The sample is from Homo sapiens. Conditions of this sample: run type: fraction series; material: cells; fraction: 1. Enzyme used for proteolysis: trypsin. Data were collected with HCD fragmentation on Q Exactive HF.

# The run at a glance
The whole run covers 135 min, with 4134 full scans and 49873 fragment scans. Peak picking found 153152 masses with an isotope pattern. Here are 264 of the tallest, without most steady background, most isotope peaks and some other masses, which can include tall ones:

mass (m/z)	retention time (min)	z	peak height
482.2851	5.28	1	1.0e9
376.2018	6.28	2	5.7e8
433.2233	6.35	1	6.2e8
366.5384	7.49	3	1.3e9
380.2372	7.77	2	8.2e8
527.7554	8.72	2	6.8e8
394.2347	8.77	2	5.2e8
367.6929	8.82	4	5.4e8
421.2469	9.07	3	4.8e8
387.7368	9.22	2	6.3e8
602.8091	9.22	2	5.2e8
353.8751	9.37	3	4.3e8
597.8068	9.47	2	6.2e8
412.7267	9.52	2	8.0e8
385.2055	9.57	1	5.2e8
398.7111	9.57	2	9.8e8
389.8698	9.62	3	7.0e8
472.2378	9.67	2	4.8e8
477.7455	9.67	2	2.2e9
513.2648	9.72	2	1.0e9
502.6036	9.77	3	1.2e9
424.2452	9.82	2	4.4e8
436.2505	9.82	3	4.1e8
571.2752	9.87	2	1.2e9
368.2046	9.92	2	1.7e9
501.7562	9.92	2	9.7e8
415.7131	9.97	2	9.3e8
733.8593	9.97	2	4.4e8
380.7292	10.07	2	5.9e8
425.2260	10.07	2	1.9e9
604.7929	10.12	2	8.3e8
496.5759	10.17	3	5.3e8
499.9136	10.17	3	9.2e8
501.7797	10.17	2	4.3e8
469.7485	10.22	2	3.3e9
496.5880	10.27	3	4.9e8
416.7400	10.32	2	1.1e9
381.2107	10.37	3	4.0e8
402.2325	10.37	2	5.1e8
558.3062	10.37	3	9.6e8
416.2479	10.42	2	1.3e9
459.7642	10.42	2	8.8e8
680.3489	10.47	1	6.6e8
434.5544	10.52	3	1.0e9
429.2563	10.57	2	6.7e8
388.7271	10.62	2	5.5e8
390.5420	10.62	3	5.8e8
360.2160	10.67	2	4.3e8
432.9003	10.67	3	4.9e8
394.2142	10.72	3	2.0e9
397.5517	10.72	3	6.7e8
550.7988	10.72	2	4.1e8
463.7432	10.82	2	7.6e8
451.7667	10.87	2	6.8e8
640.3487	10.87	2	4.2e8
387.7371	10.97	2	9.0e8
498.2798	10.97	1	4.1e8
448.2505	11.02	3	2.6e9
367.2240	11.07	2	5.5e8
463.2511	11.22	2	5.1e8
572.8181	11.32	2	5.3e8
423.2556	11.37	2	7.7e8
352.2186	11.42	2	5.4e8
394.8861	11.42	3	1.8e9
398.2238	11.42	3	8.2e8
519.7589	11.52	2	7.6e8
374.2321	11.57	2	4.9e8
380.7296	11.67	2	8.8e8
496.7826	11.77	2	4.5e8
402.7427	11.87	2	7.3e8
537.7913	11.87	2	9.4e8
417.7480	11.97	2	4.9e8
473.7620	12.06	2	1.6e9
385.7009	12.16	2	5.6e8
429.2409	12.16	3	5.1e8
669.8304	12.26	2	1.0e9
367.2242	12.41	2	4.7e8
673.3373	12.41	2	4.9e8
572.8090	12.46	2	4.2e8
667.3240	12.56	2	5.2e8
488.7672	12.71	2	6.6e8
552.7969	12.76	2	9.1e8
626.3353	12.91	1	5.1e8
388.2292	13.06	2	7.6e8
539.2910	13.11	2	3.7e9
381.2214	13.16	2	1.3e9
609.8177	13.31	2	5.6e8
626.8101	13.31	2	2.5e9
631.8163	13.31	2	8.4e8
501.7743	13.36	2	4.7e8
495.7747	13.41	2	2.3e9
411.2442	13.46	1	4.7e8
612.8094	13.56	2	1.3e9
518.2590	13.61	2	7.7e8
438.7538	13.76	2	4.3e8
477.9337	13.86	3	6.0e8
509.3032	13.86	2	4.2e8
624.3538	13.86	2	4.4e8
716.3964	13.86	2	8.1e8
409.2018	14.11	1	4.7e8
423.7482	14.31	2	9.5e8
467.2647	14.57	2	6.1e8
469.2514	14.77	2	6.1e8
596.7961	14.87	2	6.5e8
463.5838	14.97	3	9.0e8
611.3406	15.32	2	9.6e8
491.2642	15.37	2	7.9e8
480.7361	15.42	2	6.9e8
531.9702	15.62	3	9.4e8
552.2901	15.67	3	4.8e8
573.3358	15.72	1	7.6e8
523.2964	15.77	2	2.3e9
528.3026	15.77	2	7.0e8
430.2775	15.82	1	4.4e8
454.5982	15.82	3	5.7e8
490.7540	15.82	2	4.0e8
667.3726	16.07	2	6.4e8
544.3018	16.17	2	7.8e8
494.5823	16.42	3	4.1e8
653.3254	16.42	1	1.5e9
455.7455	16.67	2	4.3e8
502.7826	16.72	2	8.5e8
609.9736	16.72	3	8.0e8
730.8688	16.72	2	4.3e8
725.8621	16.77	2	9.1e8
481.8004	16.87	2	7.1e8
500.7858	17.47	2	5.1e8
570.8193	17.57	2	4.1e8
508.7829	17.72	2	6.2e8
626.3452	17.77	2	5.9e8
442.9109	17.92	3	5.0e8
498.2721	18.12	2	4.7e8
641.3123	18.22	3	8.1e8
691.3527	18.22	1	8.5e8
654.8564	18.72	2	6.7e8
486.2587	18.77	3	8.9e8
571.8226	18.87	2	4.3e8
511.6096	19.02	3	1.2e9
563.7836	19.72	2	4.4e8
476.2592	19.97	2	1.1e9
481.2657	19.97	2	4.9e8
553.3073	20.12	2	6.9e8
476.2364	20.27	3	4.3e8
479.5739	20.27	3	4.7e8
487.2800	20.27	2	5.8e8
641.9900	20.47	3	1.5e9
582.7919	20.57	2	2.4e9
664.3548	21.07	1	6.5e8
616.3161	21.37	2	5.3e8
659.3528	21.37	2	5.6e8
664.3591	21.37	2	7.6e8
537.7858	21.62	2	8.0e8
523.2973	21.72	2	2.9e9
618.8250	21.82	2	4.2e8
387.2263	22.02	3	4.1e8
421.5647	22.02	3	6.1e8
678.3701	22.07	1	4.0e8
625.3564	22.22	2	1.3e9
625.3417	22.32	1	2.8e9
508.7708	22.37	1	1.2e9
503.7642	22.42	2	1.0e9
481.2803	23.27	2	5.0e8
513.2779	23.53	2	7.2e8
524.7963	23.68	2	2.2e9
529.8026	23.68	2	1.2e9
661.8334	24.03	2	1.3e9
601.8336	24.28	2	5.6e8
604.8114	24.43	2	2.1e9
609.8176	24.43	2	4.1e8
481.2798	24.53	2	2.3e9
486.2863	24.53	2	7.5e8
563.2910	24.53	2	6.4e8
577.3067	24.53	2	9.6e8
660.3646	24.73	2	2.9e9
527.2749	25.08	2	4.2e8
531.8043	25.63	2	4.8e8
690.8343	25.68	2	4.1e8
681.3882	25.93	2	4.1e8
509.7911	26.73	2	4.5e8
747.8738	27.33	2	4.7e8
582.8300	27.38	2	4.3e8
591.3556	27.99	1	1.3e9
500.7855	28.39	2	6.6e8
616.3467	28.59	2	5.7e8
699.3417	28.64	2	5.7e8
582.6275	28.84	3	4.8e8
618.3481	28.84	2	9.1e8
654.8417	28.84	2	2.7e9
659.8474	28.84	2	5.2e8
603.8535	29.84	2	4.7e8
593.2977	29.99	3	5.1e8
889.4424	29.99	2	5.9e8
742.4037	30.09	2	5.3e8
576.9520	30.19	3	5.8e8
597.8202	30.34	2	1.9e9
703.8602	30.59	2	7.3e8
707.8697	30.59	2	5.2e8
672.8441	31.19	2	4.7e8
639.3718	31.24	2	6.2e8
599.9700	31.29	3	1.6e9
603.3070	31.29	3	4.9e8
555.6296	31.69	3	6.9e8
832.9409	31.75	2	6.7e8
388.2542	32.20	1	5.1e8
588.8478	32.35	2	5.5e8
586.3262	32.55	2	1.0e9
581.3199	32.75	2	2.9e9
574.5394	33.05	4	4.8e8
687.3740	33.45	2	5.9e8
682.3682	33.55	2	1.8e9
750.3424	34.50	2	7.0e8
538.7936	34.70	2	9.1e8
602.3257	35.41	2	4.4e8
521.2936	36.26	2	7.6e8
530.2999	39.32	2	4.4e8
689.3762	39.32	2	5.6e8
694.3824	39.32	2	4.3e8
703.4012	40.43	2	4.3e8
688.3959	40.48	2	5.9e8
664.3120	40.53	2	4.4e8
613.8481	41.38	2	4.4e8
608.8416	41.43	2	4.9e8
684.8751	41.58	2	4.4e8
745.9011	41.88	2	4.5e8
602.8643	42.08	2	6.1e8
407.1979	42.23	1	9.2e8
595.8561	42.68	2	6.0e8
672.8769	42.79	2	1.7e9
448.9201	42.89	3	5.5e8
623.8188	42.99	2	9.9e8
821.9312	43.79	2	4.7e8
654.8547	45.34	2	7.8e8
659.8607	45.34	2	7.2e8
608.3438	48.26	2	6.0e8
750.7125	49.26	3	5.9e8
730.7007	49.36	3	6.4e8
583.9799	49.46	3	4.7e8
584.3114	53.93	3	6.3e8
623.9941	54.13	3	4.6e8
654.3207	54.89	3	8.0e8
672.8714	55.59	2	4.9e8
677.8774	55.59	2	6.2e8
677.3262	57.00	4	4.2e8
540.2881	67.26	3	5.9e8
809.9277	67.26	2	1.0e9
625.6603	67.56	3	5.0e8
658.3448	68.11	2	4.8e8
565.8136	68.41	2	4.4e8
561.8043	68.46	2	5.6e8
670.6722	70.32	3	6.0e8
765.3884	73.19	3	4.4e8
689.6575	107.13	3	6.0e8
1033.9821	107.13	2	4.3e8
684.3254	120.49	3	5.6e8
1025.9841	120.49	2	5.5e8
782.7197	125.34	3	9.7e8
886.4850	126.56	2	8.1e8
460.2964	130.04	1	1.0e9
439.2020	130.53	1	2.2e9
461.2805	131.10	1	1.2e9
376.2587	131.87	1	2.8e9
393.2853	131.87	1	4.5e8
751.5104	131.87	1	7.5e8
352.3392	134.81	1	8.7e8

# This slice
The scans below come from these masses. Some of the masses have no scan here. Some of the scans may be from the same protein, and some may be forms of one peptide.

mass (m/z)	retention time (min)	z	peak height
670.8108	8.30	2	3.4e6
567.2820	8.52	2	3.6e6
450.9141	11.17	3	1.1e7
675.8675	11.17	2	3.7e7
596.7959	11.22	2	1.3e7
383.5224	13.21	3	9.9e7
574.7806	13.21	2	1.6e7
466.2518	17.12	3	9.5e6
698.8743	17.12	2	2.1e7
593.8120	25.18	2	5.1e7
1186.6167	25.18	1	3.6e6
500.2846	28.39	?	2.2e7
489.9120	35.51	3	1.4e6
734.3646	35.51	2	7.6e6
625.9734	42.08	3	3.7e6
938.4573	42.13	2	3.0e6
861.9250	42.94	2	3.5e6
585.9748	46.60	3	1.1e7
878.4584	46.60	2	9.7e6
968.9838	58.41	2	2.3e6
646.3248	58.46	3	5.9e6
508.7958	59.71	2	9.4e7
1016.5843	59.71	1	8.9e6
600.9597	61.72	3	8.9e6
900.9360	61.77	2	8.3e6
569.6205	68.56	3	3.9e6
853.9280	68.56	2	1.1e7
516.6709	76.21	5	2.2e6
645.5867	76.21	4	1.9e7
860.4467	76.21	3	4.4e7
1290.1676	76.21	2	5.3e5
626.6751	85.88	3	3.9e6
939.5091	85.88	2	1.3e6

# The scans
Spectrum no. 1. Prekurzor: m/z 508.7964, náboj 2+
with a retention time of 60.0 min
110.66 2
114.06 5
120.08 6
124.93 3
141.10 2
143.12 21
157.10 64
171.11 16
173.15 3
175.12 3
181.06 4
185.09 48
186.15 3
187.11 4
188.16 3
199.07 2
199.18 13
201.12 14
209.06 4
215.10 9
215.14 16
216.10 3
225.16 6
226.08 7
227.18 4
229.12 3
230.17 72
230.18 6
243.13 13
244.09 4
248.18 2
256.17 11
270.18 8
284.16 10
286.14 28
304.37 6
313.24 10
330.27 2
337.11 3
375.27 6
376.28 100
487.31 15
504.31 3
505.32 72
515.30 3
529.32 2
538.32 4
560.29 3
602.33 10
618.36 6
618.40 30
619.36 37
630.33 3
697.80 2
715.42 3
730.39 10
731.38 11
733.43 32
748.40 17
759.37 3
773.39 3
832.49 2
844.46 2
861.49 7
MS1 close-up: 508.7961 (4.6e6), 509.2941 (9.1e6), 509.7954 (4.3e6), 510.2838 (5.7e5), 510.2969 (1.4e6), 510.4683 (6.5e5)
Assigned peaks: y_1+ = 376.28; y_2+ = 505.32; y_3+ = 618.40; y_4+ = 733.43; y_5+ = 832.49; b_1+ = 114.06; b_2+ = 185.09; b_3+ = 284.16; y_2-H2O+ = 487.31; y_4-H2O+ = 715.42; a_2+ = 157.10; a_3+ = 256.17; int. AV-CO = 143.12; int. AV = 171.11; int. VD-CO = 187.11; int. DL-CO = 201.12; int. VD = 215.10; int. LE-CO = 215.14; int. DL = 229.12; int. LE = 243.13; int. AVD = 286.14; whole tag = 230.17
Possible identities:
1. (+42.01)-AAVDLEK(+229.16) | secure, 99%

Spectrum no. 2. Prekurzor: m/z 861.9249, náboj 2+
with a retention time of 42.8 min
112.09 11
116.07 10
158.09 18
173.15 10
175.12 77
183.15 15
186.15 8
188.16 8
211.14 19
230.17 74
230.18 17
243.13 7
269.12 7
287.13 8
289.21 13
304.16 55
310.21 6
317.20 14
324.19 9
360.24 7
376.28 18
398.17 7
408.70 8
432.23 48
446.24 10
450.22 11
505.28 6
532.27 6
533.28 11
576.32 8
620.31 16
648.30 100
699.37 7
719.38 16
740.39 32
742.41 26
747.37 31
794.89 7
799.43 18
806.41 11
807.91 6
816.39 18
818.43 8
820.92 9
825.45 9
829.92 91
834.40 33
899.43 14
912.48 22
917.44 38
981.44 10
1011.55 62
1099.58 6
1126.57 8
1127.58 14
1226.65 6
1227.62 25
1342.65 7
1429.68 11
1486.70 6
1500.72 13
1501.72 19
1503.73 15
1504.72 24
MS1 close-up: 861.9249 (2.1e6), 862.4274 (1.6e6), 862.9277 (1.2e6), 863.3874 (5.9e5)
Assigned peaks: y_1+ = 175.12; y_2+ = 304.16; y_4+ = 532.27; y_6+ = 742.41; b_1+ = 317.20; b_2+ = 432.23; b_3+ = 533.28; b_4+ = 648.30; b_5+ = 747.37; b_6+ = 834.40; b_7+ = 981.44; y_1-NH3+ = 158.09; y_2-NH3+ = 287.13; y_7-CH4SO+ = 825.45; y_8-CH4SO+ = 912.48; y_9-CH4SO+ = 1011.55; y_10-CH4SO+ = 1126.57; y_11-CH4SO+ = 1227.62; y_12-CH4SO+ = 1342.65; b_6-H2O+ = 816.39; b_7-CH4SO+ = 917.44; b_9-CH4SO+ = 1127.58; b_10-CH4SO+ = 1226.65; a_1+ = 289.21; a_3+ = 505.28; a_4+ = 620.31; a_5+ = 719.38; a_6+ = 806.41; prec-CH4SO++ = 829.92; int. PLV = 310.21; imm R-NH3 = 112.09; whole tag = 230.17
Possible identities:
1. (+229.16)-SDTDVSM(+15.99)PLVEER | secure, 99%

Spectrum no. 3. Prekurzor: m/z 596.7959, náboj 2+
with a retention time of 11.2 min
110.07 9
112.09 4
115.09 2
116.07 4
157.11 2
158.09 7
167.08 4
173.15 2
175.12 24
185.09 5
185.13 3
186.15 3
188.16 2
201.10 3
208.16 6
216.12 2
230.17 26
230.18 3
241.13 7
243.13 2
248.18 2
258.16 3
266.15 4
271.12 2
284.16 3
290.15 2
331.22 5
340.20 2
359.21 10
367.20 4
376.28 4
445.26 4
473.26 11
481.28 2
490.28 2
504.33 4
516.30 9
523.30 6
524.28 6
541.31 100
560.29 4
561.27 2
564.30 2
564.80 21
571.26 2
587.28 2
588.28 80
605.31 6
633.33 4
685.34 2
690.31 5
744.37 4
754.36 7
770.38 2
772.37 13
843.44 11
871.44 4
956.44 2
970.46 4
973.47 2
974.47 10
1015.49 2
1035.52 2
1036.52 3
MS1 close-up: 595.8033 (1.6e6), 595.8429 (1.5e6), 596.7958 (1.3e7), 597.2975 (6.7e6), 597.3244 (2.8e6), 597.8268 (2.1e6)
Assigned peaks: y_1+ = 175.12; y_5+ = 605.31; b_1+ = 359.21; b_2+ = 473.26; b_3+ = 588.28; b_4+ = 685.34; b_5+ = 772.37; b_6+ = 871.44; y_1-H2O+ = 157.11; y_1-NH3+ = 158.09; y_2-CH4SO+ = 258.16; y_5-CH4SO+ = 541.31; y_7-CH4SO+ = 770.38; b_3-NH3+ = 571.26; b_5-H2O+ = 754.36; a_1+ = 331.22; a_2+ = 445.26; a_3+ = 560.29; a_5+ = 744.37; a_6+ = 843.44; prec-CH4SO++ = 564.80; int. PSV-H2O = 266.15; int. PSV = 284.16; imm R-NH3 = 112.09; whole tag = 230.17
Possible identities:
1. (+229.16)-ENDPSVM(+15.99)R | secure, 99%

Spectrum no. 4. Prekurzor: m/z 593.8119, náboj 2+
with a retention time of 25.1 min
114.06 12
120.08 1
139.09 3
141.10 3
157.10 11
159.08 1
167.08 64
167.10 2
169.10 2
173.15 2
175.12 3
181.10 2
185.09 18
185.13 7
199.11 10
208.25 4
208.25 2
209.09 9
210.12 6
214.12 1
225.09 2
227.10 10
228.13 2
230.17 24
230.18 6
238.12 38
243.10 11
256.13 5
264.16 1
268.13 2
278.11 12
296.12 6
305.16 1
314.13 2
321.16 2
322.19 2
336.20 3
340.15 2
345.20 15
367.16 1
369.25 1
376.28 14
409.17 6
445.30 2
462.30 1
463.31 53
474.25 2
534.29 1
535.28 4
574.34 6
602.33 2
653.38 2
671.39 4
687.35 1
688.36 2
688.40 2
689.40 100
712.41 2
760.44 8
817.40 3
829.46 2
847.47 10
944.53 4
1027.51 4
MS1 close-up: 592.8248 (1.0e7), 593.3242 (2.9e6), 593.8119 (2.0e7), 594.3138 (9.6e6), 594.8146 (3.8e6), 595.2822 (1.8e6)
Assigned peaks: y_1+ = 376.28; y_2+ = 463.31; y_4+ = 689.40; y_4++ = 345.20; y_5+ = 760.44; y_6+ = 847.47; y_7+ = 944.53; b_1+ = 114.06; b_2+ = 243.10; b_3+ = 340.15; y_2-H2O+ = 445.30; y_3-H2O+ = 574.34; y_4-H2O+ = 671.39; y_4-H2O++ = 336.20; y_6-H2O+ = 829.46; b_2-H2O+ = 225.09; b_4-H2O+ = 409.17; int. AP-CO = 141.10; int. PS-CO = 157.10; int. SA = 159.08; int. PS-H2O = 167.08; int. AP = 169.10; int. PS = 185.09; int. EP-CO = 199.11; int. EP-H2O = 209.09; int. EP = 227.10; int. PSA-H2O = 238.12; int. PSA = 256.13; int. EPS-H2O = 296.12; int. EPS = 314.13; whole tag = 230.17
Possible identities:
1. (+42.01)-AEPSAPESK(+229.16) | secure, 99%

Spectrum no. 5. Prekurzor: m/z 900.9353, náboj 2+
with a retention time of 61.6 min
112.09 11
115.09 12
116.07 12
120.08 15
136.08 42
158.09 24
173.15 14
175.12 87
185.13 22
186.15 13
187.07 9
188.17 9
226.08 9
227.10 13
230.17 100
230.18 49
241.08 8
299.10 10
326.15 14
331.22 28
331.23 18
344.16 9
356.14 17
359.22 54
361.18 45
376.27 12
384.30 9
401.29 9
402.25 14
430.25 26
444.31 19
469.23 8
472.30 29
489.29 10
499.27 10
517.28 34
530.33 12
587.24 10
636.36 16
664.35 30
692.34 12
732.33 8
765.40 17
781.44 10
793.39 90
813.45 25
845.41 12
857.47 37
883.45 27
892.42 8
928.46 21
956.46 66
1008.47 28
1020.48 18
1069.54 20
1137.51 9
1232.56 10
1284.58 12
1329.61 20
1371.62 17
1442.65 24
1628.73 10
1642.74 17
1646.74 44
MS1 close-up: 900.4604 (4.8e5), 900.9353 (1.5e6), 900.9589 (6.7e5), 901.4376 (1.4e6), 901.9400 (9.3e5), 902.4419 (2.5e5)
Assigned peaks: y_1+ = 175.12; y_3+ = 361.18; y_6+ = 732.33; y_7+ = 845.41; y_8+ = 1008.47; y_9+ = 1137.51; y_10+ = 1284.58; y_11+ = 1371.62; y_12+ = 1442.65; b_2+ = 430.25; b_3+ = 517.28; b_4+ = 664.35; b_5+ = 793.39; b_6+ = 956.46; b_7+ = 1069.54; y_1-NH3+ = 158.09; y_3-NH3+ = 344.16; y_5-NH3+ = 587.24; b_3-H2O+ = 499.27; a_1+ = 331.22; a_2+ = 402.25; a_3+ = 489.29; a_4+ = 636.36; a_5+ = 765.40; a_6+ = 928.46; prec-NH3++ = 892.42; int. EG = 187.07; imm R-NH3 = 112.09; imm F = 120.08; imm Y = 136.08; whole tag = 230.17
Possible identities:
1. (+229.16)-EASFEYLQNEGER | secure, 99%

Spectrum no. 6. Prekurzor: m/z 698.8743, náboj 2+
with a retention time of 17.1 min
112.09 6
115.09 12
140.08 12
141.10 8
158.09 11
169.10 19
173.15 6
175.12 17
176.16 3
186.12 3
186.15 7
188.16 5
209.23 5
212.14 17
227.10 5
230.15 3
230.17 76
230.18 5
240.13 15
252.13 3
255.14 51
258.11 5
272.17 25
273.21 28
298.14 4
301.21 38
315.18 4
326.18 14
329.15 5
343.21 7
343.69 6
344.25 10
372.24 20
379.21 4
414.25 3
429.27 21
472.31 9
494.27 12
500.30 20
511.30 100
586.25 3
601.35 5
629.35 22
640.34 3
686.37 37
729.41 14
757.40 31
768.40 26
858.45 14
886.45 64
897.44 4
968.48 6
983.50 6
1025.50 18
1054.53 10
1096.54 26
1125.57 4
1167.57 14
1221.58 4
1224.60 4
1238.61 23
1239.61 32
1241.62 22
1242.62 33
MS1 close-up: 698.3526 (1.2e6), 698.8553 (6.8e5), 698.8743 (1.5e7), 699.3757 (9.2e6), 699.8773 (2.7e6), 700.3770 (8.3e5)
Assigned peaks: y_1+ = 175.12; y_2+ = 272.17; y_3+ = 343.21; y_4+ = 414.25; y_5+ = 511.30; y_6+ = 640.34; y_8+ = 768.40; y_9+ = 897.44; y_10+ = 968.48; y_11+ = 1025.50; y_12+ = 1096.54; b_1+ = 301.21; b_2+ = 372.24; b_3+ = 429.27; b_4+ = 500.30; b_5+ = 629.35; b_6+ = 686.37; b_7+ = 757.40; b_8+ = 886.45; b_9+ = 983.50; b_10+ = 1054.53; b_11+ = 1125.57; y_1-NH3+ = 158.09; y_2-NH3+ = 255.14; y_3-NH3+ = 326.18; y_5-NH3+ = 494.27; a_1+ = 273.21; a_2+ = 344.25; a_4+ = 472.31; a_5+ = 601.35; a_7+ = 729.41; a_8+ = 858.45; int. PA-CO = 141.10; int. PA = 169.10; int. EP = 227.10; int. PAA = 240.13; int. GAE = 258.11; int. AEP = 298.14; int. AGAE = 329.15; imm R-NH3 = 112.09; whole tag = 230.17
Possible identities:
1. (+229.16)-AAGAEGAEPAAPR | secure, 99%

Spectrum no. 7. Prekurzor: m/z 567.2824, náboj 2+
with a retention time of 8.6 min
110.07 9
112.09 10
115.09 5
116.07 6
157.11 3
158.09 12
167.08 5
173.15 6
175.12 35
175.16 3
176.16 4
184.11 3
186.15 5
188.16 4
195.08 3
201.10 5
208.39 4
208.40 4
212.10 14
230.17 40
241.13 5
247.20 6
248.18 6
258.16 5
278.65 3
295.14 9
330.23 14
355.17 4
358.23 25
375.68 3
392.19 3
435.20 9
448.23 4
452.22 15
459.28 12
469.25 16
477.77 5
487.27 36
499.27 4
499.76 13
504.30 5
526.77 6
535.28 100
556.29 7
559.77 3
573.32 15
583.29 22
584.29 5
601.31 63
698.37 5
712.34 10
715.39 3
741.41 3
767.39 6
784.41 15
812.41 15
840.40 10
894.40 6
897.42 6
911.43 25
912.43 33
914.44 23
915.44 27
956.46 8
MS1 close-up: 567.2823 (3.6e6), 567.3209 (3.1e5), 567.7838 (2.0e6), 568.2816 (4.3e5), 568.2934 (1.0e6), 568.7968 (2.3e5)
Assigned peaks: y_1+ = 175.12; b_1+ = 358.23; b_2+ = 487.27; b_3+ = 601.31; b_4+ = 698.37; b_5+ = 812.41; y_1-H2O+ = 157.11; y_1-NH3+ = 158.09; y_2-CH4SO+ = 258.16; y_4-CH4SO+ = 469.25; y_5-CH4SO+ = 583.29; y_6-CH4SO+ = 712.34; b_3-NH3+ = 584.29; a_1+ = 330.23; a_2+ = 459.28; a_3+ = 573.32; a_5+ = 784.41; prec-CH4SO++ = 535.28; imm R-NH3 = 112.09; whole tag = 230.17
Possible identities:
1. (+229.16)-QENPNM(+15.99)R | secure, 98%

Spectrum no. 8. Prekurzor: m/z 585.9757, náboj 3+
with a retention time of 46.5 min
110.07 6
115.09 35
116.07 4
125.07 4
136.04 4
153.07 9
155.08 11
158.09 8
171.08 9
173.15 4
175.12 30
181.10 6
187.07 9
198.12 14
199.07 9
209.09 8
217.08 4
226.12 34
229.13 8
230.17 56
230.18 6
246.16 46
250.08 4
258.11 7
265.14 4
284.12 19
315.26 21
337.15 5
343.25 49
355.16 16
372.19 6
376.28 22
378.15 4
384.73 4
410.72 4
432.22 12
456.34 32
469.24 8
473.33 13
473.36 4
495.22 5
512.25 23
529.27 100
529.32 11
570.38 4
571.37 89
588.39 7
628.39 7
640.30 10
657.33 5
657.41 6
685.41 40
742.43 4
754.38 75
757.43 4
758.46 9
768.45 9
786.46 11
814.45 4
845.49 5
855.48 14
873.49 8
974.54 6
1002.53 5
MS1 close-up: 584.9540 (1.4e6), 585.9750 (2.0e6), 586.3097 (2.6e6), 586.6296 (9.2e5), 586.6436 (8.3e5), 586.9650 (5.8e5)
Assigned peaks: y_1+ = 175.12; y_2+ = 246.16; y_4+ = 432.22; y_5+ = 529.27; y_5++ = 265.14; y_6+ = 657.33; y_7+ = 754.38; b_1+ = 343.25; b_2+ = 456.34; b_3+ = 571.37; b_4+ = 685.41; b_5+ = 786.46; b_6+ = 873.49; b_7+ = 1002.53; y_1-NH3+ = 158.09; y_2-NH3+ = 229.13; y_5-NH3+ = 512.25; y_6-NH3+ = 640.30; b_5-H2O+ = 768.45; b_6-H2O+ = 855.48; a_1+ = 315.26; a_4+ = 657.41; a_5+ = 758.46; a_6+ = 845.49; a_7+ = 974.54; int. PG = 155.08; int. GE = 187.07; int. PQ-CO = 198.12; int. SE-H2O = 199.07; int. SE = 217.08; int. PQ = 226.12; int. GEA = 258.11; int. PGE = 284.12; int. EPQ-H2O = 337.15; int. EPQ = 355.16; whole tag = 230.17
Possible identities:
1. (+229.16)-ILDNTSEPQPGEAR | secure, 99%

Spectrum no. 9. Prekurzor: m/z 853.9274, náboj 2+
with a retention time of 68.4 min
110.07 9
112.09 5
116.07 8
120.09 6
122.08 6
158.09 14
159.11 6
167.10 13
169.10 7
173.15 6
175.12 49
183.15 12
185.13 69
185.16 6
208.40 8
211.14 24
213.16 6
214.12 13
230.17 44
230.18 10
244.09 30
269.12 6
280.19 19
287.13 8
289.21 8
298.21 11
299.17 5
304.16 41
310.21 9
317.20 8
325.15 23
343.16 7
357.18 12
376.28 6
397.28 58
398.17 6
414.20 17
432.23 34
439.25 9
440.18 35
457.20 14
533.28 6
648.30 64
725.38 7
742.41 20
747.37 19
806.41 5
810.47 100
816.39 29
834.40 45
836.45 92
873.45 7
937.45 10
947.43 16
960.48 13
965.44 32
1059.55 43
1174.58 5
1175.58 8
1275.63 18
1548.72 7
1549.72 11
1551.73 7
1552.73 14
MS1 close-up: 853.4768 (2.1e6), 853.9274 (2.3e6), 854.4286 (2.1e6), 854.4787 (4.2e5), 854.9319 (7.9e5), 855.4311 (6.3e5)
Compared with scan 2, this peptide measures about 15.99 Da lighter. The peaks in common include scan 2's b_2+, b_3+, b_4+, b_5+, b_6+, y_1+, y_2+ and y_6+. Shifted by that mass: scan 2's b_7+ to 965.44.
Assigned peaks: y_1+ = 175.12; y_2+ = 304.16; y_6+ = 742.41; y_7+ = 873.45; y_8+ = 960.48; y_9+ = 1059.55; y_10+ = 1174.58; y_11+ = 1275.63; b_1+ = 317.20; b_2+ = 432.23; b_3+ = 533.28; b_4+ = 648.30; b_5+ = 747.37; b_6+ = 834.40; b_7+ = 965.44; b_9+ = 1175.58; y_1-NH3+ = 158.09; y_2-NH3+ = 287.13; y_6-NH3+ = 725.38; b_6-H2O+ = 816.39; b_7-H2O+ = 947.43; a_1+ = 289.21; a_6+ = 806.41; a_7+ = 937.45; int. PLV = 310.21; int. PLVE = 439.25; imm R-NH3 = 112.09; whole tag = 230.17
Possible identities:
1. (+229.16)-SDTDVSMPLVEER | secure, 99%

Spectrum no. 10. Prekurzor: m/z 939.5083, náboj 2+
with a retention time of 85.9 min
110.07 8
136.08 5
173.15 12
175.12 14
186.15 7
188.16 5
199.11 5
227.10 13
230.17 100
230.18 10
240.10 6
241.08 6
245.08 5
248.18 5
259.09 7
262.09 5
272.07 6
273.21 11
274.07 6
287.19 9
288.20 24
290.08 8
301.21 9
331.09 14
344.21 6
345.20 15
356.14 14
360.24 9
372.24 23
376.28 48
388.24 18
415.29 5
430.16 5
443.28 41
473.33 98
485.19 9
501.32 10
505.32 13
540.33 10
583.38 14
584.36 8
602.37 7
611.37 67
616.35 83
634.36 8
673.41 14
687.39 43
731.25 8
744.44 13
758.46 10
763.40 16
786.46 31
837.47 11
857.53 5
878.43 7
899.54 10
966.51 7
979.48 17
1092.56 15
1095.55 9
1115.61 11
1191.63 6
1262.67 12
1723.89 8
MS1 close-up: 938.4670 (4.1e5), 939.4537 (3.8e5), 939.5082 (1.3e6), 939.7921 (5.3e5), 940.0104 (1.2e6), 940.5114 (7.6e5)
Assigned peaks: y_1+ = 376.28; y_2+ = 505.32; y_3+ = 634.36; y_4+ = 763.40; y_5+ = 878.43; y_6+ = 979.48; y_7+ = 1092.56; y_8+ = 1191.63; y_9+ = 1262.67; b_1+ = 287.19; b_2+ = 388.24; b_3+ = 501.32; b_4+ = 616.35; b_5+ = 687.39; b_6+ = 786.46; b_7+ = 899.54; b_9+ = 1115.61; a_2+ = 360.24; a_3+ = 473.33; a_6+ = 758.46; int. EE-H2O = 241.08; int. DE = 245.08; int. EE = 259.09; whole tag = 230.17
Possible identities:
1. (+229.16)-GTLDAVLTDEEEK(+229.16) | secure, 99%
Further peaks fit a co-eluting peptide: (+229.16)-AAAPAPEEEMDEC(+57.02)EQALAAEPK(+229.16), 3+, precursor 939.12. Ions: b_2+ = 372.24; b_3+ = 443.28; b_4+ = 540.33; y_3+ = 602.37; b_5+ = 611.37; y_4+ = 673.41; y_5+ = 744.44; b_7+ = 837.47; y_6+ = 857.53; b_8+ = 966.51; b_9+ = 1095.55

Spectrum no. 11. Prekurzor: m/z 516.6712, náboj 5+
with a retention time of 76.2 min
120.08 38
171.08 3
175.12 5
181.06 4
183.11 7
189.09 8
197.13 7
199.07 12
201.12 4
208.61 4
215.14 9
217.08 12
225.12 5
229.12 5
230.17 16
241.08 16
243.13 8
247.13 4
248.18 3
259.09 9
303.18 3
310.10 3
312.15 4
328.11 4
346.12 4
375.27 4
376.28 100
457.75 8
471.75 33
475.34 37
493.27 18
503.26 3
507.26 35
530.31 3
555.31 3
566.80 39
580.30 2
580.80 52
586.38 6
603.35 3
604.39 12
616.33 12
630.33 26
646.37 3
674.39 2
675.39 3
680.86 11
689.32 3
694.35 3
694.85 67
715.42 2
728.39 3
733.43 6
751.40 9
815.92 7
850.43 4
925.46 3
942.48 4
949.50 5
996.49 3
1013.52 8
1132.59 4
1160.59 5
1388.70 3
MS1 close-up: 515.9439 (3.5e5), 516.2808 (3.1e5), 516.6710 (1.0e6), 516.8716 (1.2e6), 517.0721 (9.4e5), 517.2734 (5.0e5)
Assigned peaks: y_1+ = 376.28; y_2+ = 475.34; y_3+ = 604.39; y_4+ = 733.43; y_6+ = 949.50; b_7+ = 942.48; b_7++ = 471.75; b_8+ = 1013.52; b_8++ = 507.26; b_9+ = 1160.59; b_9++ = 580.80; b_10++ = 630.33; b_11+ = 1388.70; b_11++ = 694.85; b_12++ = 751.40; b_13++ = 815.92; y_3-H2O+ = 586.38; y_4-H2O+ = 715.42; b_3-NH3+ = 555.31; b_7-NH3+ = 925.46; b_8-NH3+ = 996.49; b_14-H2O++ = 850.43; a_9+ = 1132.59; int. ES-CO = 189.09; int. ES-H2O = 199.07; int. VE-CO = 201.12; int. EL-CO = 215.14; int. ES = 217.08; int. EL-H2O = 225.12; int. VE = 229.12; int. EE-H2O = 241.08; int. EL = 243.13; int. EE = 259.09; int. ESE-H2O = 328.11; int. ESE = 346.12; imm F = 120.08; whole tag = 230.17
Possible identities:
1. (+229.16)-EGRPSGEAFVELESEEEVK(+229.16) | secure, 99%

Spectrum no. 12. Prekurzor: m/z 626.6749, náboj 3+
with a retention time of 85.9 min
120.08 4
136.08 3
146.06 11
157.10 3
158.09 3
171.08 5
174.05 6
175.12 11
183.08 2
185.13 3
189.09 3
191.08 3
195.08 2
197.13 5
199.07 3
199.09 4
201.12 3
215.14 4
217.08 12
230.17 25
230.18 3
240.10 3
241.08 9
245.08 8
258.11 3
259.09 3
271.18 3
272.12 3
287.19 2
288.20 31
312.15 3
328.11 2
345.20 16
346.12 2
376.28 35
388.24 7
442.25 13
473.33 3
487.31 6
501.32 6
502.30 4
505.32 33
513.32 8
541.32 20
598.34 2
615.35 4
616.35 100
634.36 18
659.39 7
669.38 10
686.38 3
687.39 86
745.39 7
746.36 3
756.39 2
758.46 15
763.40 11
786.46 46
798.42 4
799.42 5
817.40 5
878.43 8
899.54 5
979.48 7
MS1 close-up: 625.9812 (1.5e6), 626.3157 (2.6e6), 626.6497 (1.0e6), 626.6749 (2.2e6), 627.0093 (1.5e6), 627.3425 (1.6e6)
The same neutral mass as scan 10, in a different charge state and at about the same time. Shared peaks include that scan's b_6+, b_7+, y_1+, y_2+, y_3+, y_4+, y_5+ and y_6+.
Assigned peaks: y_1+ = 376.28; y_2+ = 505.32; y_3+ = 634.36; y_4+ = 763.40; y_5+ = 878.43; y_6+ = 979.48; b_1+ = 287.19; b_2+ = 388.24; b_3+ = 501.32; b_4+ = 616.35; b_5+ = 687.39; b_6+ = 786.46; b_7+ = 899.54; y_2-H2O+ = 487.31; y_4-H2O+ = 745.39; b_4-H2O+ = 598.34; b_5-H2O+ = 669.38; a_3+ = 473.33; a_5+ = 659.39; a_6+ = 758.46; int. TD-CO = 189.09; int. TL-H2O = 197.13; int. TD-H2O = 199.07; int. TL = 215.14; int. TD = 217.08; int. EE-H2O = 241.08; int. DE = 245.08; int. EE = 259.09; int. TDE-H2O = 328.11; int. TDE = 346.12; whole tag = 230.17
Possible identities:
1. (+229.16)-GTLDAVLTDEEEK(+229.16) | secure, 99%

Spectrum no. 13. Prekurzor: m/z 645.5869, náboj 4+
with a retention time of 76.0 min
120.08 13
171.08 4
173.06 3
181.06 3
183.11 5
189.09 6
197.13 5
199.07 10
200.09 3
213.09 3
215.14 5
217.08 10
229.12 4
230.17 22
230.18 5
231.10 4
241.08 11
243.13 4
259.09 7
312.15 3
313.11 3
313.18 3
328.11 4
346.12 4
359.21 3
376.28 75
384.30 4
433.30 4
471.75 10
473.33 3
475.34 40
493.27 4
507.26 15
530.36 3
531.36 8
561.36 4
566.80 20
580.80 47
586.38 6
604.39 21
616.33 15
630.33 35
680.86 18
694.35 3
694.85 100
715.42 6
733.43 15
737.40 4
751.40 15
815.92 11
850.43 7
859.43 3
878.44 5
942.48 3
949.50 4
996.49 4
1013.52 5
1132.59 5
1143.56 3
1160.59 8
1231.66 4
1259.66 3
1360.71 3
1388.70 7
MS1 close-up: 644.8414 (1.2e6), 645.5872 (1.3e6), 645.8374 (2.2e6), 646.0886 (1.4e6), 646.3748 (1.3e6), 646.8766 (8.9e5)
The same neutral mass as scan 11, in a different charge state and at about the same time. Shared peaks include scan 11's b_11++, b_12++, b_13++, y_1+, y_2+, y_3+, y_4+ and y_6+.
Assigned peaks: y_1+ = 376.28; y_2+ = 475.34; y_3+ = 604.39; y_4+ = 733.43; y_6+ = 949.50; b_1+ = 359.21; b_7+ = 942.48; b_7++ = 471.75; b_8+ = 1013.52; b_8++ = 507.26; b_9+ = 1160.59; b_9++ = 580.80; b_10+ = 1259.66; b_10++ = 630.33; b_11+ = 1388.70; b_11++ = 694.85; b_12++ = 751.40; b_13++ = 815.92; b_14++ = 859.43; y_3-H2O+ = 586.38; y_4-H2O+ = 715.42; b_8-NH3+ = 996.49; b_9-NH3+ = 1143.56; b_14-H2O++ = 850.43; a_9+ = 1132.59; a_10+ = 1231.66; a_11+ = 1360.71; int. ES-CO = 189.09; int. ES-H2O = 199.07; int. EL-CO = 215.14; int. ES = 217.08; int. VE = 229.12; int. EE-CO = 231.10; int. EE-H2O = 241.08; int. EL = 243.13; int. EE = 259.09; int. ESE-H2O = 328.11; int. ESE = 346.12; imm F = 120.08; whole tag = 230.17
Possible identities:
1. (+229.16)-EGRPSGEAFVELESEEEVK(+229.16) | secure, 99%

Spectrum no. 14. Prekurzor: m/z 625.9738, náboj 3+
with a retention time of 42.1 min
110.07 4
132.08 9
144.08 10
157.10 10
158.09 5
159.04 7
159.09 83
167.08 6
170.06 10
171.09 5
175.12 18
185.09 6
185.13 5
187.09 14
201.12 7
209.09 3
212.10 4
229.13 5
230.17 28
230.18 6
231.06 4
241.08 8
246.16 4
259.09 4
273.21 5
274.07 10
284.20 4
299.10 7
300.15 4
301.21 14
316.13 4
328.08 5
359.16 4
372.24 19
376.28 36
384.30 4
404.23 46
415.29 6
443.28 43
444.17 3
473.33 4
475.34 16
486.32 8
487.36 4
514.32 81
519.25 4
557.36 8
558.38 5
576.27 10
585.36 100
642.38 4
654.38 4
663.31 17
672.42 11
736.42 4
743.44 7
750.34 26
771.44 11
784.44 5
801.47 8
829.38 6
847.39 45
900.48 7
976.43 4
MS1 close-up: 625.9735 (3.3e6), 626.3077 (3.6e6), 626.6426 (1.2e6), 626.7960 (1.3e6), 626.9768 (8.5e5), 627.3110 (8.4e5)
Assigned peaks: y_1+ = 175.12; y_2+ = 246.16; y_4+ = 404.23; y_5+ = 519.25; y_6+ = 576.27; y_7+ = 663.31; y_8+ = 750.34; y_9+ = 847.39; y_10+ = 976.43; b_1+ = 301.21; b_2+ = 372.24; b_3+ = 443.28; b_4+ = 514.32; b_5+ = 585.36; b_6+ = 771.44; b_7+ = 900.48; y_1-NH3+ = 158.09; y_2-NH3+ = 229.13; y_9-H2O+ = 829.38; a_1+ = 273.21; a_3+ = 415.29; a_4+ = 486.32; a_5+ = 557.36; a_6+ = 743.44; int. PS-CO = 157.10; int. PS-H2O = 167.08; int. PS = 185.09; int. EE-H2O = 241.08; int. EE = 259.09; int. WE = 316.13; int. PSSGN(+0.98) = 444.17; imm W = 159.09; whole tag = 230.17
Possible identities:
1. (+229.16)-AAAAAWEEPSSGN(+0.98)GTAR | secure, 99%

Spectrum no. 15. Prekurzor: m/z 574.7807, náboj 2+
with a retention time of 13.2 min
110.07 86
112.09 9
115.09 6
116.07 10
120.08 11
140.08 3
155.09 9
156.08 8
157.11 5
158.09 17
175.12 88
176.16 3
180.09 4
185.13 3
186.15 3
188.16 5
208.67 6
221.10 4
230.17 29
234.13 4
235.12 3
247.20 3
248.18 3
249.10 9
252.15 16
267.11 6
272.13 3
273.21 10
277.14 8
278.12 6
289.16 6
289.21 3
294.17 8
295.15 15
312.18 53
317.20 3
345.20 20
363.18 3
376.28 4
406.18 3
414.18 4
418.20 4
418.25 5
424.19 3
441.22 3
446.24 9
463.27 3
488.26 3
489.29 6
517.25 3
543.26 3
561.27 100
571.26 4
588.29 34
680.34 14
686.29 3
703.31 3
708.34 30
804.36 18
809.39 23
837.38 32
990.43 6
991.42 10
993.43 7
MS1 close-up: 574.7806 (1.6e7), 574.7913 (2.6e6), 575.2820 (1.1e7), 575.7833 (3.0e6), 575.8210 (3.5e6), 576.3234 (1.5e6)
Assigned peaks: y_1+ = 175.12; y_2+ = 312.18; y_3+ = 441.22; y_4+ = 588.29; y_5+ = 703.31; y_6+ = 804.36; b_1+ = 345.20; b_2+ = 446.24; b_3+ = 561.27; b_4+ = 708.34; b_5+ = 837.38; y_1-H2O+ = 157.11; y_1-NH3+ = 158.09; y_2-H2O+ = 294.17; y_2-NH3+ = 295.15; y_3-NH3+ = 424.19; y_4-NH3+ = 571.26; y_5-NH3+ = 686.29; b_3-H2O+ = 543.26; a_1+ = 317.20; a_2+ = 418.25; a_4+ = 680.34; a_5+ = 809.39; int. EH-H2O = 249.10; int. EH = 267.11; int. FEH = 414.18; imm H = 110.07; imm R-NH3 = 112.09; imm F = 120.08; whole tag = 230.17
Possible identities:
1. (+229.16)-DTDFEHR | secure, 99%

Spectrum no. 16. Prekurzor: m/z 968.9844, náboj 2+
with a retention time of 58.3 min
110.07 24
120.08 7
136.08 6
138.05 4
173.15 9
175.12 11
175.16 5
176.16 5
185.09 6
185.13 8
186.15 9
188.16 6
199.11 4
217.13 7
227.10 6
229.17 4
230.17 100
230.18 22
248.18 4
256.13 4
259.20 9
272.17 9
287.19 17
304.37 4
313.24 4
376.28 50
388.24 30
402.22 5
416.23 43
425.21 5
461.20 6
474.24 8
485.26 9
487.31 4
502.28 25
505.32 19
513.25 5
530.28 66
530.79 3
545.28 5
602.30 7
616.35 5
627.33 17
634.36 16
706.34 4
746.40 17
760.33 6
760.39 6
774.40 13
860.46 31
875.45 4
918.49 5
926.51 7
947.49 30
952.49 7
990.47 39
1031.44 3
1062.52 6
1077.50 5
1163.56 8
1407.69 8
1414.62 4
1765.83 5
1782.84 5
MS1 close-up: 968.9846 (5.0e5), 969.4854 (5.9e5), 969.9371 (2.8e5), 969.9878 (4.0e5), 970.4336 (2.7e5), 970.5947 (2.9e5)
Assigned peaks: y_1+ = 376.28; y_2+ = 505.32; y_3+ = 634.36; y_5+ = 860.46; y_6+ = 947.49; y_6++ = 474.24; y_7+ = 1062.52; y_8+ = 1163.56; y_10+ = 1407.69; b_1+ = 287.19; b_2+ = 416.23; b_3+ = 530.28; b_4+ = 627.33; b_5+ = 774.40; b_6+ = 875.45; b_7+ = 990.47; b_8+ = 1077.50; y_2-H2O+ = 487.31; y_3-H2O+ = 616.35; b_3-NH3+ = 513.25; b_11-H2O+ = 1414.62; a_1+ = 259.20; a_2+ = 388.24; a_3+ = 502.28; a_5+ = 746.40; int. SP = 185.09; int. PE-CO = 199.11; int. PE = 227.10; int. PFTD = 461.20; imm F = 120.08; whole tag = 230.17
Possible identities:
1. (+229.16)-GENPFTDSPEEEK(+229.16) | secure, 99%

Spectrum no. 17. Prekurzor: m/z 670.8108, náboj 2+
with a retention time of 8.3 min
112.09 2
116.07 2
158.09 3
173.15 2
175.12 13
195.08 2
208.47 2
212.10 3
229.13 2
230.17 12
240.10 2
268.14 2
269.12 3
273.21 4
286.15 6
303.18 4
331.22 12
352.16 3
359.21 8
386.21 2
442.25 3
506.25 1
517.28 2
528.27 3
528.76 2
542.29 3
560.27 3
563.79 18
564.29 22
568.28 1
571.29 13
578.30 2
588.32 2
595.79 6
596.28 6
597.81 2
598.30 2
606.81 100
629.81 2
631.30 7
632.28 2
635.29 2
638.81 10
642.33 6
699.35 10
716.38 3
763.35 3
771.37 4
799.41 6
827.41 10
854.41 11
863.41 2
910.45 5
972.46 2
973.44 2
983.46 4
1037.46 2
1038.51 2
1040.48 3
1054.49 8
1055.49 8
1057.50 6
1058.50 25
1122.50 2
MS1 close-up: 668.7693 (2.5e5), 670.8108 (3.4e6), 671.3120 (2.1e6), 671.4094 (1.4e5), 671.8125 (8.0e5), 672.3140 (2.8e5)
Assigned peaks: y_1+ = 175.12; y_2+ = 303.18; b_1+ = 359.21; b_2+ = 506.25; b_3+ = 635.29; b_4+ = 763.35; y_1-NH3+ = 158.09; y_2-NH3+ = 286.15; y_3-CH4SO+ = 386.21; y_5-CH4SO+ = 642.33; y_6-CH4SO+ = 771.37; b_2-CH4SO+ = 442.25; b_3-CH4SO+ = 571.29; b_4-CH4SO+ = 699.35; b_5-CH4SO+ = 827.41; a_1+ = 331.22; prec-CH4SO++ = 638.81; imm R-NH3 = 112.09; whole tag = 230.17
Possible identities:
1. (+229.16)-EM(+15.99)EQQM(+15.99)QR | probable, 90%

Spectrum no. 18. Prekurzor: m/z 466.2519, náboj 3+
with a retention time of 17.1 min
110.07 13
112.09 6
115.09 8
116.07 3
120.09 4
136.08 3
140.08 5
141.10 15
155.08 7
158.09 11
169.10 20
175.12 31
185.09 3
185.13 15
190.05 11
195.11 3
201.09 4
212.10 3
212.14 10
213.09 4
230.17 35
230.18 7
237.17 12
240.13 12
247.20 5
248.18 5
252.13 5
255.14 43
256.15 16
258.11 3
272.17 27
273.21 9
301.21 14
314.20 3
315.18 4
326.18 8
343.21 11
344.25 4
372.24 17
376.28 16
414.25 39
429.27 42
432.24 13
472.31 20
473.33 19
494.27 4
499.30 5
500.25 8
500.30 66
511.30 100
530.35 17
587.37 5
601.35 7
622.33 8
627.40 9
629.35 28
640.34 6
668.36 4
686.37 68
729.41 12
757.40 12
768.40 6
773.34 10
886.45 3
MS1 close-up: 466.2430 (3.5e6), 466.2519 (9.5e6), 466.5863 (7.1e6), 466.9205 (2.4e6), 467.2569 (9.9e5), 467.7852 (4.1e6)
Same neutral mass as scan 6, in a different charge state and at about the same time. Recurring here: scan 6's b_8+, y_1+, y_2+, y_3+, y_4+, y_5+, y_6+ and y_8+.
Assigned peaks: y_1+ = 175.12; y_2+ = 272.17; y_3+ = 343.21; y_4+ = 414.25; y_5+ = 511.30; y_5++ = 256.15; y_6+ = 640.34; y_8+ = 768.40; b_1+ = 301.21; b_2+ = 372.24; b_3+ = 429.27; b_4+ = 500.30; b_5+ = 629.35; b_6+ = 686.37; b_7+ = 757.40; b_8+ = 886.45; y_1-NH3+ = 158.09; y_2-NH3+ = 255.14; y_3-NH3+ = 326.18; y_5-NH3+ = 494.27; y_6-H2O+ = 622.33; b_6-H2O+ = 668.36; a_1+ = 273.21; a_2+ = 344.25; a_4+ = 472.31; a_5+ = 601.35; a_7+ = 729.41; int. PA-CO = 141.10; int. PA = 169.10; int. AE = 201.09; int. PAA = 240.13; int. GAE = 258.11; imm R-NH3 = 112.09; whole tag = 230.17
Possible identities:
1. (+229.16)-AAGAEGAEPAAPR | secure, 99%

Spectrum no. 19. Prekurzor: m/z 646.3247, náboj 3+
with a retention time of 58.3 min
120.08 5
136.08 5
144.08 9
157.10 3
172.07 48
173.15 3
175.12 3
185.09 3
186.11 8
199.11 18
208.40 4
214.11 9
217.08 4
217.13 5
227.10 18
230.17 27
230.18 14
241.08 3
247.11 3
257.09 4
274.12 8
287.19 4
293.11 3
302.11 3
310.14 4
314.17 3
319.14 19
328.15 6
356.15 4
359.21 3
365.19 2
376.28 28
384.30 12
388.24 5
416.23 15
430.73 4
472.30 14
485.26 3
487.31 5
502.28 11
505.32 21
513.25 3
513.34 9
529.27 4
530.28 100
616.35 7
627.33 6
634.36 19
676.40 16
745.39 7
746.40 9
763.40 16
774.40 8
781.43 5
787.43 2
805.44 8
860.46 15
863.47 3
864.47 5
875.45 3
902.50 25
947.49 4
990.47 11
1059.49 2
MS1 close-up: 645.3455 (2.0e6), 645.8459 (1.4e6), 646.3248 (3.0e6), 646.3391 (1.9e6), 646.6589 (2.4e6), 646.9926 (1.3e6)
Same neutral mass as scan 16, at another charge and at about the same time. Shared peaks include scan 16's b_5+, b_6+, b_7+, y_1+, y_2+, y_3+, y_5+ and y_6+.
Assigned peaks: y_1+ = 376.28; y_2+ = 505.32; y_3+ = 634.36; y_4+ = 763.40; y_5+ = 860.46; y_5++ = 430.73; y_6+ = 947.49; b_1+ = 287.19; b_2+ = 416.23; b_3+ = 530.28; b_4+ = 627.33; b_5+ = 774.40; b_6+ = 875.45; b_7+ = 990.47; y_2-H2O+ = 487.31; y_3-H2O+ = 616.35; y_4-H2O+ = 745.39; b_3-NH3+ = 513.25; b_8-H2O+ = 1059.49; a_2+ = 388.24; a_3+ = 502.28; a_5+ = 746.40; int. SP-CO = 157.10; int. SP = 185.09; int. PE-CO = 199.11; int. TD = 217.08; int. PE = 227.10; int. PEE = 356.15; imm F = 120.08; whole tag = 230.17
Possible identities:
1. (+229.16)-GENPFTDSPEEEK(+229.16) | secure, 99%

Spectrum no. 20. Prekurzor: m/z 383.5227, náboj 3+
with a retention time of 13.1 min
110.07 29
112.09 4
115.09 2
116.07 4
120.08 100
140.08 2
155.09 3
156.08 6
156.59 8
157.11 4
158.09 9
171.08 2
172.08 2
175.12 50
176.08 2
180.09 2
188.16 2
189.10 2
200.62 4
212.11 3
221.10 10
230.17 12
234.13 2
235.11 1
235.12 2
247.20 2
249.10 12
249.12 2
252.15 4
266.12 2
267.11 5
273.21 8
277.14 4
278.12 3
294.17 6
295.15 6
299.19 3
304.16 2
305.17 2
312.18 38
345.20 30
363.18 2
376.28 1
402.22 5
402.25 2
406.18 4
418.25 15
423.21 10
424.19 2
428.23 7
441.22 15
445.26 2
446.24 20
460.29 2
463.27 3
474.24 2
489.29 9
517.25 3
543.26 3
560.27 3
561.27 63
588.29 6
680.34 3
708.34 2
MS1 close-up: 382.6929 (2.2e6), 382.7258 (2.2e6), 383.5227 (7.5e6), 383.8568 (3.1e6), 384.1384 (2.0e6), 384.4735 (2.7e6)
The same neutral mass as scan 15, in a different charge state and at about the same time. The peaks in common include scan 15's b_1+, b_2+, b_3+, b_4+, y_1+, y_2+, y_3+ and y_4+.
Assigned peaks: y_1+ = 175.12; y_2+ = 312.18; y_2++ = 156.59; y_3+ = 441.22; y_4+ = 588.29; y_5+++ = 235.11; b_1+ = 345.20; b_2+ = 446.24; b_3+ = 561.27; b_4+ = 708.34; y_1-H2O+ = 157.11; y_1-NH3+ = 158.09; y_2-H2O+ = 294.17; y_2-NH3+ = 295.15; y_3-H2O+ = 423.21; y_3-NH3+ = 424.19; y_3-H2O++ = 212.11; b_2-H2O+ = 428.23; b_3-H2O+ = 543.26; a_2+ = 418.25; a_4+ = 680.34; int. EH-H2O = 249.10; int. EH = 267.11; imm H = 110.07; imm R-NH3 = 112.09; imm F = 120.08; whole tag = 230.17
Possible identities:
1. (+229.16)-DTDFEHR | secure, 99%

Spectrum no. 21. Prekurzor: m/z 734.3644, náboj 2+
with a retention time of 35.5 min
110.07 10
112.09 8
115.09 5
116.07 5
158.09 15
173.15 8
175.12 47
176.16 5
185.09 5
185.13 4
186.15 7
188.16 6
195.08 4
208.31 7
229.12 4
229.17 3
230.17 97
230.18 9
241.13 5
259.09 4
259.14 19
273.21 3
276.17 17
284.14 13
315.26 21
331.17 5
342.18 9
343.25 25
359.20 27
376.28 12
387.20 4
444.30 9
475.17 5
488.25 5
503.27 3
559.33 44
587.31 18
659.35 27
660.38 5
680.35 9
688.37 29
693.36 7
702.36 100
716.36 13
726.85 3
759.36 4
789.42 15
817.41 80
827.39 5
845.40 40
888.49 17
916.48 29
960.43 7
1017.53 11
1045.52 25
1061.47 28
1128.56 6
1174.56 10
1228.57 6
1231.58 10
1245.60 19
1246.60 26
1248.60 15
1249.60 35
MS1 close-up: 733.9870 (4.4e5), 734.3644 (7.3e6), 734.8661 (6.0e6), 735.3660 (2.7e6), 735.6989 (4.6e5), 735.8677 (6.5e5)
Assigned peaks: y_1+ = 175.12; y_2+ = 276.17; b_1+ = 343.25; b_2+ = 444.30; b_3+ = 559.33; b_4+ = 688.37; b_5+ = 817.41; b_6+ = 916.48; b_7+ = 1045.52; y_1-NH3+ = 158.09; y_2-NH3+ = 259.14; y_3-CH4SO+ = 359.20; y_4-CH4SO+ = 488.25; y_5-CH4SO+ = 587.31; y_6-CH4SO+ = 716.36; y_7-CH4SO+ = 845.40; y_8-CH4SO+ = 960.43; y_9-CH4SO+ = 1061.47; b_8-CH4SO+ = 1128.56; b_8-H2O+ = 1174.56; a_1+ = 315.26; a_4+ = 660.38; a_5+ = 789.42; a_6+ = 888.49; a_7+ = 1017.53; prec-CH4SO++ = 702.36; int. TDEE = 475.17; imm R-NH3 = 112.09; whole tag = 230.17
Possible identities:
1. (+229.16)-LTDEEVEM(+15.99)TR | secure, 99%

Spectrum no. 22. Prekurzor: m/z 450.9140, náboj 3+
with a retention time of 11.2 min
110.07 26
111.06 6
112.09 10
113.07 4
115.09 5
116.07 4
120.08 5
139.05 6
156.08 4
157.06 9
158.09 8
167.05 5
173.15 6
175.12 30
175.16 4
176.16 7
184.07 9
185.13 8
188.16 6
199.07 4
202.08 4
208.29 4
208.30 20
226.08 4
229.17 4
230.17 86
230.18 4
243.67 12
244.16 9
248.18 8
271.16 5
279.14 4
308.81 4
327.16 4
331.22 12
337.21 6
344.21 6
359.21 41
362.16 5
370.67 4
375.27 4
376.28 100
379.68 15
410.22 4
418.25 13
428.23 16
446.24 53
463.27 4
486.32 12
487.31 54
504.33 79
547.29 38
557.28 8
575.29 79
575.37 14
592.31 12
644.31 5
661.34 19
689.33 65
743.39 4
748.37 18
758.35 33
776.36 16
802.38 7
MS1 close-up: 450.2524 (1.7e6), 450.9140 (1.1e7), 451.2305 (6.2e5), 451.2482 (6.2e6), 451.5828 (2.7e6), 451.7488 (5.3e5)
Assigned peaks: y_1+ = 376.28; y_2+ = 504.33; y_3+ = 575.37; b_1+ = 359.21; b_2+ = 446.24; b_3+ = 575.29; b_4+ = 689.33; b_5+ = 776.36; y_2-H2O+ = 486.32; y_2-NH3+ = 487.31; y_2-NH3++ = 244.16; b_2-H2O+ = 428.23; b_3-H2O+ = 557.28; b_5-H2O+ = 758.35; a_1+ = 331.22; a_2+ = 418.25; a_3+ = 547.29; a_4+ = 661.34; a_5+ = 748.37; int. NS-H2O = 184.07; int. NS = 202.08; whole tag = 230.17
Possible identities:
1. (+229.16)-ESENSAQK(+229.16) | secure, 99%

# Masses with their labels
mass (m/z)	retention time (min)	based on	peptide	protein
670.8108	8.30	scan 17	(+229.16)-EM(+15.99)EQQM(+15.99)QR	CPT1A
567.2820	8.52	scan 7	(+229.16)-QENPNM(+15.99)R	CCDC124
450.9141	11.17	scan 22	(+229.16)-ESENSAQK(+229.16)	QNG1
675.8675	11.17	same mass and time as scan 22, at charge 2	(+229.16)-ESENSAQK(+229.16)	QNG1
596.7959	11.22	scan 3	(+229.16)-ENDPSVM(+15.99)R	ACACA
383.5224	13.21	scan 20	(+229.16)-DTDFEHR	PFKL
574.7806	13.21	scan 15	(+229.16)-DTDFEHR	PFKL
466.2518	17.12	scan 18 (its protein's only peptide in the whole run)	(+229.16)-AAGAEGAEPAAPR	NHSL3 (rests on one peptide)
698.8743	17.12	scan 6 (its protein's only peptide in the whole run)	(+229.16)-AAGAEGAEPAAPR	NHSL3 (rests on one peptide)
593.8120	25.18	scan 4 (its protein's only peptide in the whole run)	(+42.01)-AEPSAPESK(+229.16)	STT3B (rests on one peptide)
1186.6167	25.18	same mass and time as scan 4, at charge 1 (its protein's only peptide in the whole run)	(+42.01)-AEPSAPESK(+229.16)	STT3B (rests on one peptide)
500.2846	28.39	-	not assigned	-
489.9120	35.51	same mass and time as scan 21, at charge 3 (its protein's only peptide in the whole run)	(+229.16)-LTDEEVEM(+15.99)TR	PMPCA (rests on one peptide)
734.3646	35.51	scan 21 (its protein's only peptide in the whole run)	(+229.16)-LTDEEVEM(+15.99)TR	PMPCA (rests on one peptide)
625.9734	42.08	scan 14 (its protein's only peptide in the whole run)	(+229.16)-AAAAAWEEPSSGN(+0.98)GTAR	RCC2 (rests on one peptide)
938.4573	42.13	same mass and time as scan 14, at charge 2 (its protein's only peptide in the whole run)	(+229.16)-AAAAAWEEPSSGN(+0.98)GTAR	RCC2 (rests on one peptide)
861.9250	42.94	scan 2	(+229.16)-SDTDVSM(+15.99)PLVEER	QNG1
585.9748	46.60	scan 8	(+229.16)-ILDNTSEPQPGEAR	CPT1A
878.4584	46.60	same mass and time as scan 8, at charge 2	(+229.16)-ILDNTSEPQPGEAR	CPT1A
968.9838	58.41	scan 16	(+229.16)-GENPFTDSPEEEK(+229.16)	AKAP8L
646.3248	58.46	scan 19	(+229.16)-GENPFTDSPEEEK(+229.16)	AKAP8L
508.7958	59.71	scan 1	(+42.01)-AAVDLEK(+229.16)	PFKL
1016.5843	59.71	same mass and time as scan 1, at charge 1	(+42.01)-AAVDLEK(+229.16)	PFKL
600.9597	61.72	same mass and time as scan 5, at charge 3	(+229.16)-EASFEYLQNEGER	ACACA (or a close relative)
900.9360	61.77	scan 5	(+229.16)-EASFEYLQNEGER	ACACA (or a close relative)
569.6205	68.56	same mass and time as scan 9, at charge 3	(+229.16)-SDTDVSMPLVEER	QNG1
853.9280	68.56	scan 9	(+229.16)-SDTDVSMPLVEER	QNG1
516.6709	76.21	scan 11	(+229.16)-EGRPSGEAFVELESEEEVK(+229.16)	HNRNPH2
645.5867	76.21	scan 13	(+229.16)-EGRPSGEAFVELESEEEVK(+229.16)	HNRNPH2
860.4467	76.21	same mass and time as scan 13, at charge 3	(+229.16)-EGRPSGEAFVELESEEEVK(+229.16)	HNRNPH2
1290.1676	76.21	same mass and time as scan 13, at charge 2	(+229.16)-EGRPSGEAFVELESEEEVK(+229.16)	HNRNPH2
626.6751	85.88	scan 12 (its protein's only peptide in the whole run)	(+229.16)-GTLDAVLTDEEEK(+229.16)	METTL13 (rests on one peptide)
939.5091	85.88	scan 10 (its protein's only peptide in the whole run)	(+229.16)-GTLDAVLTDEEEK(+229.16)	METTL13 (rests on one peptide)

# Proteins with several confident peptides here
- Scans 1, 15 and 20: 2 peptides of ATP-dependent 6-phosphofructokinase, liver type (PFKL, P17858). These scans cover residues 2-8 and 728-734 of its 780 residues.
- Scans 2, 9 and 22: 2 peptides of Queuosine 5'-phosphate N-glycosylase/hydrolase (QNG1, Q5T6V5). These scans cover residues 136-148 and 173-180 of its 341 residues.
- Scans 3 and 5: 2 peptides of Acetyl-CoA carboxylase 1 (ACACA, Q13085). These scans cover residues 748-755 and 1436-1448 of its 2346 residues. 1 of the peptides could also come from a close relative.
- Scans 8 and 17: 2 peptides of Carnitine O-palmitoyltransferase 1, liver isoform (CPT1A, P50416). These scans cover residues 358-379 of its 773 residues.